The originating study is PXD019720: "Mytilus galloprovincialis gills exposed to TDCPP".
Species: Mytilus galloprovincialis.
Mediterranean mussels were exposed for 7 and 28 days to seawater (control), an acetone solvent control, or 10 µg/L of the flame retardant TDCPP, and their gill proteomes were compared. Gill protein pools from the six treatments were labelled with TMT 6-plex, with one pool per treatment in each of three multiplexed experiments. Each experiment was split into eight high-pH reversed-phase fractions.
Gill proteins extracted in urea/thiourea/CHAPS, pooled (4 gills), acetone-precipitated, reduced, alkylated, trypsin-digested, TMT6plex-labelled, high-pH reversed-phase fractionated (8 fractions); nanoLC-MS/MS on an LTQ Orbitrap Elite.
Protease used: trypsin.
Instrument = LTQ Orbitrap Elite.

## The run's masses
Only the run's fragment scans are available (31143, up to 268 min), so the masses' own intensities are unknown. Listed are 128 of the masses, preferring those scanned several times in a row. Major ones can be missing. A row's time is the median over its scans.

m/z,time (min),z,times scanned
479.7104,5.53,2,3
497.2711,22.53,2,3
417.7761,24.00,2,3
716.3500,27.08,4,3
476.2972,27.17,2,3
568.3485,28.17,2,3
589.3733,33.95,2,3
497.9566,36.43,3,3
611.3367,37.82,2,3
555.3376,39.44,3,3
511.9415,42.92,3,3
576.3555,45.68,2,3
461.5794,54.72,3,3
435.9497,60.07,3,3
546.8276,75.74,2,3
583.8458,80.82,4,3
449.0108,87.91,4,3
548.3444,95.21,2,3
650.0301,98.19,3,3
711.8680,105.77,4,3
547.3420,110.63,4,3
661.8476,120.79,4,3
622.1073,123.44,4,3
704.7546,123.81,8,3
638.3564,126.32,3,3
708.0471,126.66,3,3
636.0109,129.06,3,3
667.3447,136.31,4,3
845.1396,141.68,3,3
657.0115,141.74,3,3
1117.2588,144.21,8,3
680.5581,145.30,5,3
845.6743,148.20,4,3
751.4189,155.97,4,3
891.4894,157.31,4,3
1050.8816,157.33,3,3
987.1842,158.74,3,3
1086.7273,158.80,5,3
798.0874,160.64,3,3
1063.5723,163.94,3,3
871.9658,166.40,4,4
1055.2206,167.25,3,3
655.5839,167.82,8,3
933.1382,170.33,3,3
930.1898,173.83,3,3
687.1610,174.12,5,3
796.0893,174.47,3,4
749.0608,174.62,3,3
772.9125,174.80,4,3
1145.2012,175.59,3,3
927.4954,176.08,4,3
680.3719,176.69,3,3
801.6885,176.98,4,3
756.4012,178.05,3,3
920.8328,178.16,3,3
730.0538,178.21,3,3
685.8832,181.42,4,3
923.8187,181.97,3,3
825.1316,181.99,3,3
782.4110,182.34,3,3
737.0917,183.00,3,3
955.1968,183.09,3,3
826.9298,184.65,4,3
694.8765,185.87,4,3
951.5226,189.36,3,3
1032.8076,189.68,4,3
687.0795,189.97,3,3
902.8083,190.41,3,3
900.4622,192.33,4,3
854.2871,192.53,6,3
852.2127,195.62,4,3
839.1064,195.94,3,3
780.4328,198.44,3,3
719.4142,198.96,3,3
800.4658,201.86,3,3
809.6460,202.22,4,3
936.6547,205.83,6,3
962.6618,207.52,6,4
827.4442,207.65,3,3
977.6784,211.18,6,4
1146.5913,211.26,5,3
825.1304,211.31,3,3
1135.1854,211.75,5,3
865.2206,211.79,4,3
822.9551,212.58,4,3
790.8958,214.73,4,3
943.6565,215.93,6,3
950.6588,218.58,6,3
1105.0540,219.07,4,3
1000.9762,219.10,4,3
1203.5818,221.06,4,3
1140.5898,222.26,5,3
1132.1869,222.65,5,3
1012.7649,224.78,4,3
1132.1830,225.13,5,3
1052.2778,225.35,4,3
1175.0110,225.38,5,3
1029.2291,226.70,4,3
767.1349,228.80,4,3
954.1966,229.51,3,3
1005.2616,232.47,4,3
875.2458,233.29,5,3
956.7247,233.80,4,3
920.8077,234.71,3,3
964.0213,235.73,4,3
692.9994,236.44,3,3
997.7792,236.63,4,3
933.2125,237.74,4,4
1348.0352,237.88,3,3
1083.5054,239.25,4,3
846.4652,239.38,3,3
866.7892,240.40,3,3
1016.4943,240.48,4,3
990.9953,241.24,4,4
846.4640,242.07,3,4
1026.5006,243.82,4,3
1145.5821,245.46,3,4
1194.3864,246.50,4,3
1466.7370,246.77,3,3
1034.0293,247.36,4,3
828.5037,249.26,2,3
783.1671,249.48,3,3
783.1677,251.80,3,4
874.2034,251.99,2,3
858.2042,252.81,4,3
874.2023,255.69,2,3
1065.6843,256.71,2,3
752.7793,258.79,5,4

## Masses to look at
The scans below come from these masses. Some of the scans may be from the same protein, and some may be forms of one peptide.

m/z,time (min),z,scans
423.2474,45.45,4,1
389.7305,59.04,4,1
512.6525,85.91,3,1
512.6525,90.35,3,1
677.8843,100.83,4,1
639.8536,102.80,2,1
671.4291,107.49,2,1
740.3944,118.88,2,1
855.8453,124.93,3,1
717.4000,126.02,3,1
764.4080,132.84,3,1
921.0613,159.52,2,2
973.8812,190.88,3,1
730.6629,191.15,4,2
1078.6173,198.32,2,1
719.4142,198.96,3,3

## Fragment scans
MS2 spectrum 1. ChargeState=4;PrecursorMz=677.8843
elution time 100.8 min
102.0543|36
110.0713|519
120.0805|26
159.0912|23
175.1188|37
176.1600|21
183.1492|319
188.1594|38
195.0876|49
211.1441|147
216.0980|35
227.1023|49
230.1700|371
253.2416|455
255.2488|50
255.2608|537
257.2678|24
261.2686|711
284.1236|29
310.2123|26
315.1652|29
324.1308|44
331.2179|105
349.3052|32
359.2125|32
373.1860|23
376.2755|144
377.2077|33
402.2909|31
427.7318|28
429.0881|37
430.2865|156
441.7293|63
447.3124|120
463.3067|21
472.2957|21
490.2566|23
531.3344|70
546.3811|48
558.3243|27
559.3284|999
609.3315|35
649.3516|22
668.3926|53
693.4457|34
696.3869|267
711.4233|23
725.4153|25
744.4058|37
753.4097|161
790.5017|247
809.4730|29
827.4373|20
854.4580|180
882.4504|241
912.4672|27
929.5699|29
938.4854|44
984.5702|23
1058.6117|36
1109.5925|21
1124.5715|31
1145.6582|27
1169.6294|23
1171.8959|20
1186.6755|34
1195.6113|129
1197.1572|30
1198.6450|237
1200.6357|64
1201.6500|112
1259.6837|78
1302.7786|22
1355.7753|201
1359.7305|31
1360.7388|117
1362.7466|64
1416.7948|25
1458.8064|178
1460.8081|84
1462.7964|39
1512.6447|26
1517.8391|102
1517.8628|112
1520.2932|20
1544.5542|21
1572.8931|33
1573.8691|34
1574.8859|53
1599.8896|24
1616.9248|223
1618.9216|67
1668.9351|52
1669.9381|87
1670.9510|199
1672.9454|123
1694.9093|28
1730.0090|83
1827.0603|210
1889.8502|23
Fragment matches:
  376.28 y1
  447.31 y2
  546.38 y3
  693.45 y4
  790.50 y5
  1302.78 y9
  1517.86 y11
  1616.92 y12
  1730.01 y13
  1827.06 y14
  331.22 b1
  430.29 b2
  559.33 b3
  696.39 b4
  753.41 b5
  377.21 b5²⁺
  882.45 b6
  441.73 b6²⁺
  490.26 b7²⁺
  929.57 y6-NH3
  1058.61 y7-NH3
  1186.68 y8-NH3
  744.41 b12-H2O²⁺
  402.29 a2
  531.33 a3
  668.39 a4
  725.42 a5
  854.46 a6
  183.15 PI-CO internal
  195.09 HG internal
  211.14 PI internal
  216.10 TN internal
  227.10 EP internal
  284.12 GEP internal
  310.21 PIV internal
  315.17 VTN internal
  324.13 EHG internal
  102.05 imm. E
  110.07 imm. H
  120.08 imm. F
  230.17 cleaved tag
Likeliest peptide: [TMT6plex]-TVEHGEPIVTNVQERPFVAK[TMT6plex]
Certainty: 99%
Protein: Uncharacterized protein (MGAL_10B019303, A0A8B6C9C6)

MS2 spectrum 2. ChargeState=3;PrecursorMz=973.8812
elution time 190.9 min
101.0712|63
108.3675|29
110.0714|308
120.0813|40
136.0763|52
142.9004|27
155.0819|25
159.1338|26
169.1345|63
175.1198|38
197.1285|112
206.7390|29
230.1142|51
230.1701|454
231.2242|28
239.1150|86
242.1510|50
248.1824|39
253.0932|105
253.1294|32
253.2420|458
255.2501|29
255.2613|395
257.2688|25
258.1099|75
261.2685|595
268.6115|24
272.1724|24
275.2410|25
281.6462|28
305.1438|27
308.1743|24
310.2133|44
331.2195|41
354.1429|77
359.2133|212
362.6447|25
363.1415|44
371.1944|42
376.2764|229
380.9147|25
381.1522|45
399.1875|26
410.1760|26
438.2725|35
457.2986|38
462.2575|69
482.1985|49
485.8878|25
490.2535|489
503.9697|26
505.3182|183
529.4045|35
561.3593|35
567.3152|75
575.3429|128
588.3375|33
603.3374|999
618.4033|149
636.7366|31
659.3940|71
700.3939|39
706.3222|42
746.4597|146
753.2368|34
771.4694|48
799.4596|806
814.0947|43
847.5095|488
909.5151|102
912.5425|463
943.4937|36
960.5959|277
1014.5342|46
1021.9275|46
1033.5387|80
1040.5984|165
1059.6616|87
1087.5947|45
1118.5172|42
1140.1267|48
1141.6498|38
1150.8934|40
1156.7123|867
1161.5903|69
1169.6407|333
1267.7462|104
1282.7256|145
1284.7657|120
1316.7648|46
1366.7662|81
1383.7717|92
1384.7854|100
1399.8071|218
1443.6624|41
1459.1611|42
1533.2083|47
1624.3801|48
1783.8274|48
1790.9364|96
Fragment matches:
  376.28 y1
  505.32 y2
  618.40 y3
  746.46 y4
  847.51 y5
  960.60 y6
  1059.66 y7
  1156.71 y8
  1284.77 y9
  1399.81 y10
  359.21 b1
  490.25 b2
  603.34 b3
  700.39 b4
  799.46 b5
  912.54 b6
  1040.60 b7
  1169.64 b8
  1282.73 b9
  1383.77 b10
  1087.59 b17²⁺
  1267.75 y9-NH3
  331.22 a1
  462.26 a2
  575.34 a3
  771.47 a5
  1141.65 a8
  169.13 PV-CO internal
  197.13 PV internal
  230.11 TQ internal
  239.12 TH internal
  242.15 IQ internal
  253.09 HD internal
  258.11 QE internal
  310.21 IPV internal
  354.14 THD internal
  371.19 IQE internal
  381.15 HDQ internal
  438.27 PVIQ internal
  482.20 THDQ internal
  567.32 PVIQE internal
  101.07 imm. Q
  110.07 imm. H
  230.17 cleaved tag
  1384.79 b10 isotope
Likeliest peptide: [TMT6plex]-EMIPVIQEITHDQPVITQIEK[TMT6plex]
Certainty: 99%
Protein: Uncharacterized protein (MGAL_10B019303, A0A8B6C9C6)

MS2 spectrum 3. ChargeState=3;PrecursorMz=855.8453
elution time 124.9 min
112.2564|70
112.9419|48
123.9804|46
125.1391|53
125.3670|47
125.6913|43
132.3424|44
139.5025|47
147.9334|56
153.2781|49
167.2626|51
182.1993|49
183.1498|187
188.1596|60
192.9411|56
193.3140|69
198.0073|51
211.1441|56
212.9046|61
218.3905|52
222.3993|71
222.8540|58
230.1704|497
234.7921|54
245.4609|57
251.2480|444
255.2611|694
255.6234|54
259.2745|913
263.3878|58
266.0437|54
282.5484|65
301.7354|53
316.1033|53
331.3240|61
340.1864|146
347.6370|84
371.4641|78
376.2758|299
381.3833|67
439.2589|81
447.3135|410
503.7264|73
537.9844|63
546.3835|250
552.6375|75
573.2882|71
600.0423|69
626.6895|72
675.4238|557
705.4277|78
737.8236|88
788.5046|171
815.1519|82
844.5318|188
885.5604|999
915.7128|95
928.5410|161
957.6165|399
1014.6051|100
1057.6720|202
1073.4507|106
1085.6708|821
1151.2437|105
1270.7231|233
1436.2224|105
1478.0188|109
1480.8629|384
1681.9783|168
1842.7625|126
Fragment matches:
  376.28 y1
  447.31 y2
  546.38 y3
  675.42 y4
  788.50 y5
  885.56 y6
  1014.61 y7
  1270.72 y11
  844.53 b3
  957.62 b4
  1085.67 b5
  705.43 b9²⁺
  1057.67 a5
  183.15 PL-CO internal
  211.14 PL internal
  340.19 EPI internal
  230.17 cleaved tag
Likeliest peptide: [TMT6plex]-QK[TMT6plex]ELQPLGGAAEPIEVAK[TMT6plex]
Certainty: 99%
Protein: Uncharacterized protein (MGAL_10B072183, A0A8B6F5J0)

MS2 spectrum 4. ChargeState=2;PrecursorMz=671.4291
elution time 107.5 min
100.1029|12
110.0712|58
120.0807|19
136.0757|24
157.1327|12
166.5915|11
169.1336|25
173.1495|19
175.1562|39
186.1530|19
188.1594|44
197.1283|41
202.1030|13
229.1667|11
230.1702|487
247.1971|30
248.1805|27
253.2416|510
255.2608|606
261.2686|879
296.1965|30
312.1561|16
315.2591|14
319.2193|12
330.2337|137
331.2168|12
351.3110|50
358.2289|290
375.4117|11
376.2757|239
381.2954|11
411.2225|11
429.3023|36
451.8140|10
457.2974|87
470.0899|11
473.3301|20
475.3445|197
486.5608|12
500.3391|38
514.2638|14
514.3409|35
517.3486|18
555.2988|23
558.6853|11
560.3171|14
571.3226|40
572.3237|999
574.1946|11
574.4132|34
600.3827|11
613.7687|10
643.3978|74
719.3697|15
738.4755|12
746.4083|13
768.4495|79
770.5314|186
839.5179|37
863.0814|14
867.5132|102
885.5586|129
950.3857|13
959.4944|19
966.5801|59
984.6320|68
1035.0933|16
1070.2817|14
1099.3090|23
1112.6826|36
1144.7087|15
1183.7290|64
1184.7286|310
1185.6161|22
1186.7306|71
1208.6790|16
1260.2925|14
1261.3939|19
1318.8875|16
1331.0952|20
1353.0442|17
Fragment matches:
  376.28 y1
  475.34 y2
  574.41 y3
  770.53 y5
  885.56 y6
  984.63 y7
  358.23 b1
  457.30 b2
  572.32 b3
  768.45 b5
  867.51 b6
  966.58 b7
  555.30 b3-NH3
  330.23 a1
  429.30 a2
  839.52 a6
  296.20 VPV internal
  312.16 DVP internal
  411.22 VDVP internal
  230.17 cleaved tag
Likeliest peptide: [TMT6plex]-QVDVPVVK[TMT6plex]
Certainty: 98%
Protein: Uncharacterized protein (MGAL_10B019303, A0A8B6C9C6)

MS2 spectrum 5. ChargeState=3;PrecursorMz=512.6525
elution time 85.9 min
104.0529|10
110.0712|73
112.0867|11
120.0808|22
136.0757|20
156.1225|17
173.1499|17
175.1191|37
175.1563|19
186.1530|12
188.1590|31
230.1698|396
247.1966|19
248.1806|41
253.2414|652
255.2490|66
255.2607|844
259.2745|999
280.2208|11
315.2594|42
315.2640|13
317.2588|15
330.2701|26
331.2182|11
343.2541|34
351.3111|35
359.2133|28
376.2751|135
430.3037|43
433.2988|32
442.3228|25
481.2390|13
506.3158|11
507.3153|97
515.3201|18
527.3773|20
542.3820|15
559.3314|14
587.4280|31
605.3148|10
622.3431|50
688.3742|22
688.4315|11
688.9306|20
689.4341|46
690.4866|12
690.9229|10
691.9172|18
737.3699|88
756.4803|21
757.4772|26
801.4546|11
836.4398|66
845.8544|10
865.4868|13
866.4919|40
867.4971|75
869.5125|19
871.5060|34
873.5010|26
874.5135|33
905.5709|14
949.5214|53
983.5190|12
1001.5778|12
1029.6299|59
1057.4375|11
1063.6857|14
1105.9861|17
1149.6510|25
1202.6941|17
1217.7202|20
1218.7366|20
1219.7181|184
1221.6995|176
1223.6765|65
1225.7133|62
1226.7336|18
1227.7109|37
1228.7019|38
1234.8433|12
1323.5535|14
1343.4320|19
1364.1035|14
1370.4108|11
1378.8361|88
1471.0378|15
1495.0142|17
Fragment matches:
  376.28 y1
  507.32 y2
  622.34 y3
  737.37 y4
  836.44 y5
  949.52 y6
  587.43 b1
  1029.63 b5
  515.32 b5²⁺
  605.31 y3-NH3
  506.32 b5-H2O²⁺
  104.05 imm. M
  230.17 cleaved tag
Likeliest peptide: [TMT6plex]-K[TMT6plex]IVDDMK[TMT6plex]
Certainty: 90%
Protein: Elongation factor 1-delta (MGAL_10B031759, A0A8B6E013)

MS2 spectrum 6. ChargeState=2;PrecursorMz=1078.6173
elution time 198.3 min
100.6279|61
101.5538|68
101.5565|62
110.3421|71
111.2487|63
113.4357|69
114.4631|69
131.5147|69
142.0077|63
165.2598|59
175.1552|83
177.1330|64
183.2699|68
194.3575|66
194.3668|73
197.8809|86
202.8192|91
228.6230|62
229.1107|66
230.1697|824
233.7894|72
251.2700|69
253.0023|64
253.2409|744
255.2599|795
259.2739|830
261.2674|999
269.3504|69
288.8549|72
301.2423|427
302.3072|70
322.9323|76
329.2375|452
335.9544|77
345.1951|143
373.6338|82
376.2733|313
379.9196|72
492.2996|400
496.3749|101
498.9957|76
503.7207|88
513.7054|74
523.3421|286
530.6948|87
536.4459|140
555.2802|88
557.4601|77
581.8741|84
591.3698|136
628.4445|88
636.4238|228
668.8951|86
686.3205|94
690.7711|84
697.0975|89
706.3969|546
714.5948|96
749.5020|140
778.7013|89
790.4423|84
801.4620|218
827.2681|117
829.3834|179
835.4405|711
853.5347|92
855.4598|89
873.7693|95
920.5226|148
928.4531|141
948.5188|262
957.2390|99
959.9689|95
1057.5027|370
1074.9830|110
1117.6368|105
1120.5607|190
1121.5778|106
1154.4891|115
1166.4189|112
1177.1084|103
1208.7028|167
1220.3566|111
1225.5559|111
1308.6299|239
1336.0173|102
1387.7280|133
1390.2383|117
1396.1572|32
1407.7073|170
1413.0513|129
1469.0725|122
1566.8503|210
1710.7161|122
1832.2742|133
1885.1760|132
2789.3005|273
Fragment matches:
  376.27 y1
  523.34 y2
  636.42 y3
  749.50 y4
  1208.70 y9
  329.24 b1
  492.30 b2
  591.37 b3
  706.40 b4
  835.44 b5
  948.52 b6
  1120.56 b8
  1308.63 b10
  1407.71 b11
  301.24 a1
  920.52 a6
  230.17 cleaved tag
Likeliest peptide: [TMT6plex]-VYVDEIGDTSVIIFK[TMT6plex]
Certainty: 99%
Protein: T-complex protein 1 subunit theta (MGAL_10B079740, A0A8B6CDY5)

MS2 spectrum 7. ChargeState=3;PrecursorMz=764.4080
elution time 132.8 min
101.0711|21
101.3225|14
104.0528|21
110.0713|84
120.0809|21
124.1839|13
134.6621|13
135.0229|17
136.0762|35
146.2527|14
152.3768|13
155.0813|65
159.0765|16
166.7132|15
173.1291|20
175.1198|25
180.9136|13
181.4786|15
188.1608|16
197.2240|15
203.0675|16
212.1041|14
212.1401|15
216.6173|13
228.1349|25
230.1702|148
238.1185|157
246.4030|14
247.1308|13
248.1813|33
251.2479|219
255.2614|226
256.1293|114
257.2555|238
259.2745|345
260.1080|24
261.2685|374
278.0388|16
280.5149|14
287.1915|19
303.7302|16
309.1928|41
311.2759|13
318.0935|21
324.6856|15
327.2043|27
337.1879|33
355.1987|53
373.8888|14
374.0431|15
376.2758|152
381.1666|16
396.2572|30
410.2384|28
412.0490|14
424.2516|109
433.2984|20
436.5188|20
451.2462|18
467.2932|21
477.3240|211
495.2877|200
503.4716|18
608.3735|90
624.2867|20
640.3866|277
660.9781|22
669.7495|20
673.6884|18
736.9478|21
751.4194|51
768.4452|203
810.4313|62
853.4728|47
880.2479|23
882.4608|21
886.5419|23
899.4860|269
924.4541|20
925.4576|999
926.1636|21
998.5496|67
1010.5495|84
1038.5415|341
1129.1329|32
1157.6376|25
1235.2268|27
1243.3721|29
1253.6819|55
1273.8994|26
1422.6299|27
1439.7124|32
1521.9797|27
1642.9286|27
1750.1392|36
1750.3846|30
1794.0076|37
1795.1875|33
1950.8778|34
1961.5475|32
Fragment matches:
  376.28 y1
  477.32 y2
  640.39 y3
  768.45 y4
  899.49 y5
  998.55 y6
  1253.68 y9
  287.19 b1
  424.25 b2
  495.29 b3
  608.37 b4
  810.43 b6
  925.46 b7
  1038.54 b8
  751.42 y4-NH3
  882.46 y5-NH3
  396.26 a2
  467.29 a3
  1010.55 a8
  155.08 PG internal
  159.08 GT internal
  203.07 SD internal
  238.12 PGT-H2O internal
  256.13 PGT internal
  260.11 MQ internal
  318.09 SDD internal
  355.20 PGTV internal
  101.07 imm. Q
  104.05 imm. M
  110.07 imm. H
  136.08 imm. Y
  230.17 cleaved tag
Likeliest peptide: [TMT6plex]-GHALSDDIPGTVMQYTK[TMT6plex]
Certainty: 99%
Protein: Uncharacterized protein (MGAL_10B029697, A0A8B6GZK4)

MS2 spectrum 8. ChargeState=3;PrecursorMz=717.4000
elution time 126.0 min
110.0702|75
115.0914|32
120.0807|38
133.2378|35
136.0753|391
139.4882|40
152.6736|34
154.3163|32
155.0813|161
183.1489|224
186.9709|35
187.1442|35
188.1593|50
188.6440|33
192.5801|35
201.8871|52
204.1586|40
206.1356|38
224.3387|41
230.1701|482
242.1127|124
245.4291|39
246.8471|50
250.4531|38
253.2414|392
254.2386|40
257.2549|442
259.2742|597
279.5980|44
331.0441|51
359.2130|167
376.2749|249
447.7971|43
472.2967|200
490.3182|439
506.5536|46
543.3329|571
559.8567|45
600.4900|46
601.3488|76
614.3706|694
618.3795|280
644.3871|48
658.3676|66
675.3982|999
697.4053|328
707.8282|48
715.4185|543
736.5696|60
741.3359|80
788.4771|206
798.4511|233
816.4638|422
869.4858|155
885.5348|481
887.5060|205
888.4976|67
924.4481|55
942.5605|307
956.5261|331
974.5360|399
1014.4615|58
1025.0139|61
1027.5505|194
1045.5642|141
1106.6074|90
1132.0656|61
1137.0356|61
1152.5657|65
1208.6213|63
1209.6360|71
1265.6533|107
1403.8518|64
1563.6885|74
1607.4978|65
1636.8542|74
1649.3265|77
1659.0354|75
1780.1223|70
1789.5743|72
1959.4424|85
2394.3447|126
Fragment matches:
  376.27 y1
  188.64 y1²⁺
  490.32 y2
  618.38 y3
  675.40 y4
  788.48 y5
  885.53 y6
  942.56 y7
  359.21 b1
  472.30 b2
  543.33 b3
  614.37 b4
  715.42 b5
  816.46 b6
  887.51 b7
  974.54 b8
  1045.56 b9
  1265.65 b11
  601.35 y3-NH3
  658.37 y4-NH3
  697.41 b5-H2O
  798.45 b6-H2O
  869.49 b7-H2O
  956.53 b8-H2O
  155.08 GP internal
  136.08 imm. Y
  230.17 cleaved tag
Likeliest peptide: [TMT6plex]-ELAATTASAYGPLGQNK[TMT6plex]
Certainty: 99%
Protein: T-complex protein 1 subunit theta (MGAL_10B079740, A0A8B6CDY5)

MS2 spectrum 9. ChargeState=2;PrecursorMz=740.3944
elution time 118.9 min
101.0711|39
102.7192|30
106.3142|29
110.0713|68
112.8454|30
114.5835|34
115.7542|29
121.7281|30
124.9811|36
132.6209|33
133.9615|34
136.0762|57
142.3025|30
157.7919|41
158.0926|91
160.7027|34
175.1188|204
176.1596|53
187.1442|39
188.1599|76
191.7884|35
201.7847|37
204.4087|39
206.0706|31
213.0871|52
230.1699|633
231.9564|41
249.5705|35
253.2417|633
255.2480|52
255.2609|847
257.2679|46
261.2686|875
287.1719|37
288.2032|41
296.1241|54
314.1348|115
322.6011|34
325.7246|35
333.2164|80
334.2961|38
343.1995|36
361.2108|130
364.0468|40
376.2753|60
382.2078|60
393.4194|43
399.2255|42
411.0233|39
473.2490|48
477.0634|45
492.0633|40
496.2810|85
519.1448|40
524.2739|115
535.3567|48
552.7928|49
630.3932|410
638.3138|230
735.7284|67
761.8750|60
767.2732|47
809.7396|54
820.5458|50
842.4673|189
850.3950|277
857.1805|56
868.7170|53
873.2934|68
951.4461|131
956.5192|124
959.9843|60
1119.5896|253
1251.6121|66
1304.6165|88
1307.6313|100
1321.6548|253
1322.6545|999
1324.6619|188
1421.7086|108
Fragment matches:
  175.12 y1
  288.20 y2
  630.39 y5
  842.47 y7
  956.52 y8
  1119.59 y9
  361.21 b1
  524.27 b2
  638.31 b3
  850.40 b5
  951.45 b6
  158.09 y1-NH3
  333.22 a1
  496.28 a2
  296.12 PDT-H2O internal
  314.13 PDT internal
  343.20 TIQ internal
  101.07 imm. Q
  136.08 imm. Y
  230.17 cleaved tag
Likeliest peptide: [TMT6plex]-MYNPDTIQLR
Certainty: 99%
Protein: Uncharacterized protein (MGAL_10B019303, A0A8B6C9C6)

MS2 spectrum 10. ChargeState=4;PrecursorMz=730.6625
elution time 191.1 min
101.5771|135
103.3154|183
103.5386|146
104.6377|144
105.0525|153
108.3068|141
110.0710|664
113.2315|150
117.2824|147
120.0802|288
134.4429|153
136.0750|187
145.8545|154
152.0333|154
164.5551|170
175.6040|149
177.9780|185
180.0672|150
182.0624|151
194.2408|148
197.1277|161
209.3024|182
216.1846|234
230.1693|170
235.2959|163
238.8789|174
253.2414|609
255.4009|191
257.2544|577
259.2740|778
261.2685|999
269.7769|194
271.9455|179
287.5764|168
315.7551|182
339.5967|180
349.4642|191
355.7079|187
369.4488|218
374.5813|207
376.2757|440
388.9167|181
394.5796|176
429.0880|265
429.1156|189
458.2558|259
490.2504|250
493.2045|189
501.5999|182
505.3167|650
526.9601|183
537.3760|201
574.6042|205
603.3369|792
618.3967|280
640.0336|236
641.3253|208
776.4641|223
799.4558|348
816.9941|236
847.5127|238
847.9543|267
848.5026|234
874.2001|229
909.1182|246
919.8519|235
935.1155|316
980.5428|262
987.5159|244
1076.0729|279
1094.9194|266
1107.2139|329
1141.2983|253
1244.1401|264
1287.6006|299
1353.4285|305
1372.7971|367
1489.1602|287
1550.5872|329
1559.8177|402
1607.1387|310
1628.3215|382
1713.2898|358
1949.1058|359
Same neutral mass as scan 2, in a different charge state and at about the same time. The peaks in common include scan 2's b2, b3, b5, y1, y2, y3 and y5.
Fragment matches:
  376.28 y1
  505.32 y2
  618.40 y3
  847.51 y5
  490.25 b2
  603.34 b3
  799.46 b5
  110.07 imm. H
  230.17 cleaved tag
Likeliest peptide: [TMT6plex]-EMIPVIQEITHDQPVITQIEK[TMT6plex]
Certainty: 90%
Protein: Uncharacterized protein (MGAL_10B019303, A0A8B6C9C6)

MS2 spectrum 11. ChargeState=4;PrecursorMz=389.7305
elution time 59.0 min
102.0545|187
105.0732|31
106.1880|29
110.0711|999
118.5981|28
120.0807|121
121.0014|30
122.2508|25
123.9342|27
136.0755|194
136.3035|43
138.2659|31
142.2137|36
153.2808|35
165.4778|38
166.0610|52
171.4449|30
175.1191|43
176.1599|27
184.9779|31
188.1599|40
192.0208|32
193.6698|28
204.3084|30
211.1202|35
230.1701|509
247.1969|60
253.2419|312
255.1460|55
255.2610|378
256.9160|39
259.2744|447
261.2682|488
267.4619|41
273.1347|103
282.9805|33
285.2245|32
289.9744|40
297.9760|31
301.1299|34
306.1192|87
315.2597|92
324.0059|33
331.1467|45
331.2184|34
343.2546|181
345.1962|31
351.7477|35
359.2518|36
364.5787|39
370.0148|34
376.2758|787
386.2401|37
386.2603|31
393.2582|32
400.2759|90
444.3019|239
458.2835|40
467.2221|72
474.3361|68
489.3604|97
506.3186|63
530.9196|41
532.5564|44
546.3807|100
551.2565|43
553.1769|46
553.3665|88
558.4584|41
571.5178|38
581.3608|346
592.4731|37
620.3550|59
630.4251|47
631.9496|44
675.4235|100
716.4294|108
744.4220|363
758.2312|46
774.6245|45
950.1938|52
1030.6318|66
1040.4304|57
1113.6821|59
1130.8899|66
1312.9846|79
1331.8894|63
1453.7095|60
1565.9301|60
Fragment matches:
  376.28 y1
  489.36 y2
  546.38 y3
  675.42 y4
  343.25 b1
  444.30 b2
  581.36 b3
  744.42 b4
  359.25 y1-NH3
  315.26 a1
  553.37 a3
  716.43 a4
  102.05 imm. E
  110.07 imm. H
  136.08 imm. Y
  230.17 cleaved tag
Likeliest peptide: [TMT6plex]-LTHYHEGLK[TMT6plex]
Certainty: 99%
Protein: procollagen-lysine 5-dioxygenase (MGAL_10B048243, A0A8B6E669)

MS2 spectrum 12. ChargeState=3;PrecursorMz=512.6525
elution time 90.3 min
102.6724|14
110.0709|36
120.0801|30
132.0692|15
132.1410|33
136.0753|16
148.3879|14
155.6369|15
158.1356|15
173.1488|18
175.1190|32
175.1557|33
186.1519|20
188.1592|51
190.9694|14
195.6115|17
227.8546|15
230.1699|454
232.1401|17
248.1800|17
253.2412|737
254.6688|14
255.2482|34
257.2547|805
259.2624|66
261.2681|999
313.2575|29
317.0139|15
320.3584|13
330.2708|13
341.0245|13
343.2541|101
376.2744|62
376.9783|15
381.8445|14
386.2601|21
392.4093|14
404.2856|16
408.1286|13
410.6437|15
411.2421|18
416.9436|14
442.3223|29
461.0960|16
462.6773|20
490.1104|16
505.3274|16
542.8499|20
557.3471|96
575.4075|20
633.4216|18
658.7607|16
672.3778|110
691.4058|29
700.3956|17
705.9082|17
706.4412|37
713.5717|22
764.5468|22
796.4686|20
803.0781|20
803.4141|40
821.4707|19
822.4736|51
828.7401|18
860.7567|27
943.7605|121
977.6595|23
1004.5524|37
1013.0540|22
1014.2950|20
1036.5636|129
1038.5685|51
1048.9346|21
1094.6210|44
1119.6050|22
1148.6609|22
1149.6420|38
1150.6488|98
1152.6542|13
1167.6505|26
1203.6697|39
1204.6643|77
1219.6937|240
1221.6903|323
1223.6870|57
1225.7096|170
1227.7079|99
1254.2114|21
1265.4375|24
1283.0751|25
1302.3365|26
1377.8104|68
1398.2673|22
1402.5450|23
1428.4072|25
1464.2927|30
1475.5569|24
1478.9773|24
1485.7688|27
Fragment matches:
  376.27 y1
  1094.62 y5
  343.25 b1
  442.32 b2
  557.35 b3
  672.38 b4
  803.41 b5
  230.17 cleaved tag
Likeliest peptide: [TMT6plex]-IVDDMK[TMT6plex]K[TMT6plex]
Certainty: 80%
Also possible: none of these - 20%
Protein: Elongation factor 1-delta (MGAL_10B031759, A0A8B6E013), if the peptide is right

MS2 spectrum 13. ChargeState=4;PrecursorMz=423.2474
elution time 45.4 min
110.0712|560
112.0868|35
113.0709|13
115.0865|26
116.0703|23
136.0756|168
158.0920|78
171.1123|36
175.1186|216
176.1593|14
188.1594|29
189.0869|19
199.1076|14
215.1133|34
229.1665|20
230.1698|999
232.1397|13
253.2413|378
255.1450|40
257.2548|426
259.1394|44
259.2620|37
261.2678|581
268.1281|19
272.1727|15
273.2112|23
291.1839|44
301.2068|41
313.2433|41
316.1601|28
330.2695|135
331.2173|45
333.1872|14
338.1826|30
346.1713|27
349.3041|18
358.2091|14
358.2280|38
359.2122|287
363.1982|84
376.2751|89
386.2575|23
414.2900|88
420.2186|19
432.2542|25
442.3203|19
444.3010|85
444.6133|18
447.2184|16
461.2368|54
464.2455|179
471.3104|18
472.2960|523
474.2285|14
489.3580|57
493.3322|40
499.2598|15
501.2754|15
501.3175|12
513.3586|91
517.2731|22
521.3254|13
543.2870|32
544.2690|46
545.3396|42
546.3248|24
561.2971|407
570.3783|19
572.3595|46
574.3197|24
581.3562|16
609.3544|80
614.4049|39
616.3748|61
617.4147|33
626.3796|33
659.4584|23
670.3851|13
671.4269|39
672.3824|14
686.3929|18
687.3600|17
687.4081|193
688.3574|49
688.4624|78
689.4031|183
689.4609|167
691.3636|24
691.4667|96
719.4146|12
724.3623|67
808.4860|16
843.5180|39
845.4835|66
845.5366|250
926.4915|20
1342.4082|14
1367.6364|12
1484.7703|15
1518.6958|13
Fragment matches:
  175.12 y1
  363.20 y3
  464.25 y4
  561.30 y5
  724.36 y6
  359.21 b1
  472.30 b2
  609.35 b3
  158.09 y1-NH3
  259.14 y2-NH3
  346.17 y3-NH3
  447.22 y4-NH3
  543.29 y5-H2O
  544.27 y5-NH3
  331.22 a1
  444.30 a2
  581.36 a3
  845.48 precursor²⁺
  110.07 imm. H
  112.09 imm. R-NH3
  136.08 imm. Y
  230.17 cleaved tag
Likeliest peptide: [TMT6plex]-ELHK[TMT6plex]YPTSTR
Certainty: 99%
Protein: Uncharacterized protein (MGAL_10B019303, A0A8B6C9C6)

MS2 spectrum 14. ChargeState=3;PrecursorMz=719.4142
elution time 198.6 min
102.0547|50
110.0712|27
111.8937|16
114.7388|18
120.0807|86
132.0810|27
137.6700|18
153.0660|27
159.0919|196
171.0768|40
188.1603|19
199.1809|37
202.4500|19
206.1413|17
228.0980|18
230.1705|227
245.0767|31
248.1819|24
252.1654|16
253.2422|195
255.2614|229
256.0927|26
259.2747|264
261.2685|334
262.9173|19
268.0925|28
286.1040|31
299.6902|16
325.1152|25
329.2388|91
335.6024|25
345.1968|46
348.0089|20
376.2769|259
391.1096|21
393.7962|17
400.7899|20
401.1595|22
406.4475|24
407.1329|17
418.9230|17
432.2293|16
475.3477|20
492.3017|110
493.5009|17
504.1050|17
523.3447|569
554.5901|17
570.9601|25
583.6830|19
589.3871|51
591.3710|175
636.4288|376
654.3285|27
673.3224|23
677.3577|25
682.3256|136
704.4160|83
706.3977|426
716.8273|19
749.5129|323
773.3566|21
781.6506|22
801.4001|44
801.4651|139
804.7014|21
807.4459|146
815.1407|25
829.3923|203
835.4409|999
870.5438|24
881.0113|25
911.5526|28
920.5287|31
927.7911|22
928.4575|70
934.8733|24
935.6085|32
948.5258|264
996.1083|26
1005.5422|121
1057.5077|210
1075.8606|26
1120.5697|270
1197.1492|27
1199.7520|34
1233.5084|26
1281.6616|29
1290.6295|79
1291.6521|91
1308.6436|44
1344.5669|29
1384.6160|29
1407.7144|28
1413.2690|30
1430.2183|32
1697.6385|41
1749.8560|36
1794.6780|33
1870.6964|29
The same neutral mass as scan 6, in a different charge state and at about the same time. The peaks in common include scan 6's b6, b8, b10, b11, y1, y2, y3 and y4.
Fragment matches:
  376.28 y1
  523.34 y2
  636.43 y3
  749.51 y4
  935.61 y6
  329.24 b1
  492.30 b2
  591.37 b3
  706.40 b4
  835.44 b5
  948.53 b6
  1005.54 b7
  1120.57 b8
  1308.64 b10
  1407.71 b11
  807.45 a5
  920.53 a6
  245.08 DE internal
  102.05 imm. E
  120.08 imm. F
  230.17 cleaved tag
Likeliest peptide: [TMT6plex]-VYVDEIGDTSVIIFK[TMT6plex]
Certainty: 99%
Protein: T-complex protein 1 subunit theta (MGAL_10B079740, A0A8B6CDY5)

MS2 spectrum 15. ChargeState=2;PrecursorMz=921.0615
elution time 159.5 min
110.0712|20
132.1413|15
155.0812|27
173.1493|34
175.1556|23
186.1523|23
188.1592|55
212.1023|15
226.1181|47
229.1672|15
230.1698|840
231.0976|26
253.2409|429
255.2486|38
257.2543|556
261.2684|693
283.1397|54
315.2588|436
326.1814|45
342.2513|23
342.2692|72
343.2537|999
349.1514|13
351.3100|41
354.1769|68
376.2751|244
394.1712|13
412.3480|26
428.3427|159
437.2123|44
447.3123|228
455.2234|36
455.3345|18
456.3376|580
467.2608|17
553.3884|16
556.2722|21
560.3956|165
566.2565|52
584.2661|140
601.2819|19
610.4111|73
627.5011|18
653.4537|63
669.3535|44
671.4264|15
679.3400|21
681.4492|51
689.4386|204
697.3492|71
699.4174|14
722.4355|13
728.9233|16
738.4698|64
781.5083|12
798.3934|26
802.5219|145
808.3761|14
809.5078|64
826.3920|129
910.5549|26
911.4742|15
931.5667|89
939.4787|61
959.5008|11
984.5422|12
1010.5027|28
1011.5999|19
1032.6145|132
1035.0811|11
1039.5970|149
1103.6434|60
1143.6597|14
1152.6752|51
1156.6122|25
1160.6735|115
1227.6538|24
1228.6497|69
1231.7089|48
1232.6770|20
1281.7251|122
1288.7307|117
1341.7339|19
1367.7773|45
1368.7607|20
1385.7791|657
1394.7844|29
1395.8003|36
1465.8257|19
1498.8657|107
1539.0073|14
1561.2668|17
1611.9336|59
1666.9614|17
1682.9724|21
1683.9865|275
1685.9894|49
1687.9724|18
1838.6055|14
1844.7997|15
Fragment matches:
  376.28 y1
  447.31 y2
  560.40 y3
  689.44 y4
  802.52 y5
  931.57 y6
  1032.61 y7
  1103.64 y8
  1160.67 y9
  1231.71 y10
  1288.73 y11
  1385.78 y12
  1498.87 y13
  343.25 b1
  456.34 b2
  553.39 b3
  610.41 b4
  681.45 b5
  738.47 b6
  809.51 b7
  910.55 b8
  1039.60 b9
  1152.68 b10
  1281.73 b11
  671.43 y4-H2O
  1367.78 y12-H2O
  1368.76 y12-NH3
  315.26 a1
  428.34 a2
  653.45 a5
  781.51 a7
  1011.60 a9
  155.08 PG internal
  226.12 PGA internal
  231.10 TE internal
  283.14 PGAG internal
  354.18 PGAGA internal
  455.22 PGAGAT internal
  230.17 cleaved tag
Likeliest peptide: [TMT6plex]-LLPGAGATEIELAK[TMT6plex]
Certainty: 99%
Protein: T-complex protein 1 subunit theta (MGAL_10B079740, A0A8B6CDY5)

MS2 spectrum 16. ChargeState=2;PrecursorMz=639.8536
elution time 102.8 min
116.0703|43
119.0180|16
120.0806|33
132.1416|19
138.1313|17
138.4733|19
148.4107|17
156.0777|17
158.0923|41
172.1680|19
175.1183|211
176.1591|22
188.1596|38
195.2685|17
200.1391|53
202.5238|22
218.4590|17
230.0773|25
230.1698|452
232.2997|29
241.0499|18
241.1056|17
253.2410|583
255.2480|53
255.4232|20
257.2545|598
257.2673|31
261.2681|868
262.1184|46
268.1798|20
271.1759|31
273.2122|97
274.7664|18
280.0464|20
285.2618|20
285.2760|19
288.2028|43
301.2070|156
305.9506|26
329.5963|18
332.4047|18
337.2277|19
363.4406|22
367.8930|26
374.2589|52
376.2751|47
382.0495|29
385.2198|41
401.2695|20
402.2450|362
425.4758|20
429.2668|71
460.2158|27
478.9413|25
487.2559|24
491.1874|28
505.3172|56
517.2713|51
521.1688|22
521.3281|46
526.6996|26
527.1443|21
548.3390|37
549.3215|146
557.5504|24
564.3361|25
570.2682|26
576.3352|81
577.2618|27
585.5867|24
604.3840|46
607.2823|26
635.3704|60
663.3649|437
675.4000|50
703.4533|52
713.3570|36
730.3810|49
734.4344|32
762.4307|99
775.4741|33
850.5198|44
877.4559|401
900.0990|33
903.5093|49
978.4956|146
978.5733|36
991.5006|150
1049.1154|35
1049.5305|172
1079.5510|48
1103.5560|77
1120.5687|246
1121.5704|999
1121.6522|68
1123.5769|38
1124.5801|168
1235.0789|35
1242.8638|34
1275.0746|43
Fragment matches:
  175.12 y1
  288.20 y2
  402.25 y3
  517.27 y4
  730.38 y6
  978.50 y8
  301.21 b1
  549.32 b3
  663.36 b4
  762.43 b5
  877.46 b6
  991.50 b7
  158.09 y1-NH3
  271.18 y2-NH3
  385.22 y3-NH3
  713.36 y6-NH3
  273.21 a1
  374.26 a2
  521.33 a3
  635.37 a4
  734.43 a5
  120.08 imm. F
  230.17 cleaved tag
Likeliest peptide: [TMT6plex]-ATFNVDNIR
Certainty: 99%
Protein: T-complex protein 1 subunit theta (MGAL_10B079740, A0A8B6CDY5)
Likely also present: [TMT6plex]-AQFVVEK[TMT6plex], 2+, precursor 639.89. Ions: y1 376.28, b2 429.27, y2 505.32, b3 576.34, y3 604.38, b4 675.40, y4 703.45, y5 850.52, b6 903.51, y6 978.57

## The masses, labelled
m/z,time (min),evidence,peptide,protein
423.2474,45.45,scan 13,[TMT6plex]-ELHK[TMT6plex]YPTSTR,Uncharacterized protein (A0A8B6C9C6)
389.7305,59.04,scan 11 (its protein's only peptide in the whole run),[TMT6plex]-LTHYHEGLK[TMT6plex],procollagen-lysine 5-dioxygenase (A0A8B6E669) (rests on one peptide)
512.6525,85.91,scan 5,[TMT6plex]-K[TMT6plex]IVDDMK[TMT6plex],Elongation factor 1-delta (A0A8B6E013)
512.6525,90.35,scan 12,[TMT6plex]-IVDDMK[TMT6plex]K[TMT6plex] (uncertain),"Elongation factor 1-delta (A0A8B6E013), if the peptide is right"
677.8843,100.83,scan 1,[TMT6plex]-TVEHGEPIVTNVQERPFVAK[TMT6plex],Uncharacterized protein (A0A8B6C9C6)
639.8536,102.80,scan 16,[TMT6plex]-ATFNVDNIR,T-complex protein 1 subunit theta (A0A8B6CDY5)
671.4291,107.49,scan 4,[TMT6plex]-QVDVPVVK[TMT6plex],Uncharacterized protein (A0A8B6C9C6)
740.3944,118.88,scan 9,[TMT6plex]-MYNPDTIQLR,Uncharacterized protein (A0A8B6C9C6)
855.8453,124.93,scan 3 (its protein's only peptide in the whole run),[TMT6plex]-QK[TMT6plex]ELQPLGGAAEPIEVAK[TMT6plex],Uncharacterized protein (A0A8B6F5J0) (rests on one peptide)
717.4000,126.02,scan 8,[TMT6plex]-ELAATTASAYGPLGQNK[TMT6plex],T-complex protein 1 subunit theta (A0A8B6CDY5)
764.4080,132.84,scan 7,[TMT6plex]-GHALSDDIPGTVMQYTK[TMT6plex],Uncharacterized protein (A0A8B6GZK4)
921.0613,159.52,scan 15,[TMT6plex]-LLPGAGATEIELAK[TMT6plex],T-complex protein 1 subunit theta (A0A8B6CDY5)
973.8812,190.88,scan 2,[TMT6plex]-EMIPVIQEITHDQPVITQIEK[TMT6plex],Uncharacterized protein (A0A8B6C9C6)
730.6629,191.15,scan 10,[TMT6plex]-EMIPVIQEITHDQPVITQIEK[TMT6plex],Uncharacterized protein (A0A8B6C9C6)
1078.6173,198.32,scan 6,[TMT6plex]-VYVDEIGDTSVIIFK[TMT6plex],T-complex protein 1 subunit theta (A0A8B6CDY5)
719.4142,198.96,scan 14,[TMT6plex]-VYVDEIGDTSVIIFK[TMT6plex],T-complex protein 1 subunit theta (A0A8B6CDY5)

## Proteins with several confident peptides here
- Scans 1, 2, 4, 9, 10 and 13: 5 peptides of Uncharacterized protein (MGAL_10B019303, A0A8B6C9C6). These scans cover residues 105-114, 188-208, 244-251 and 366-395 of its 602 residues.
- Scans 6, 8, 14, 15 and 16: 4 peptides of T-complex protein 1 subunit theta (MGAL_10B079740, A0A8B6CDY5). These scans cover residues 38-54, 195-203, 350-364 and 408-421 of its 544 residues.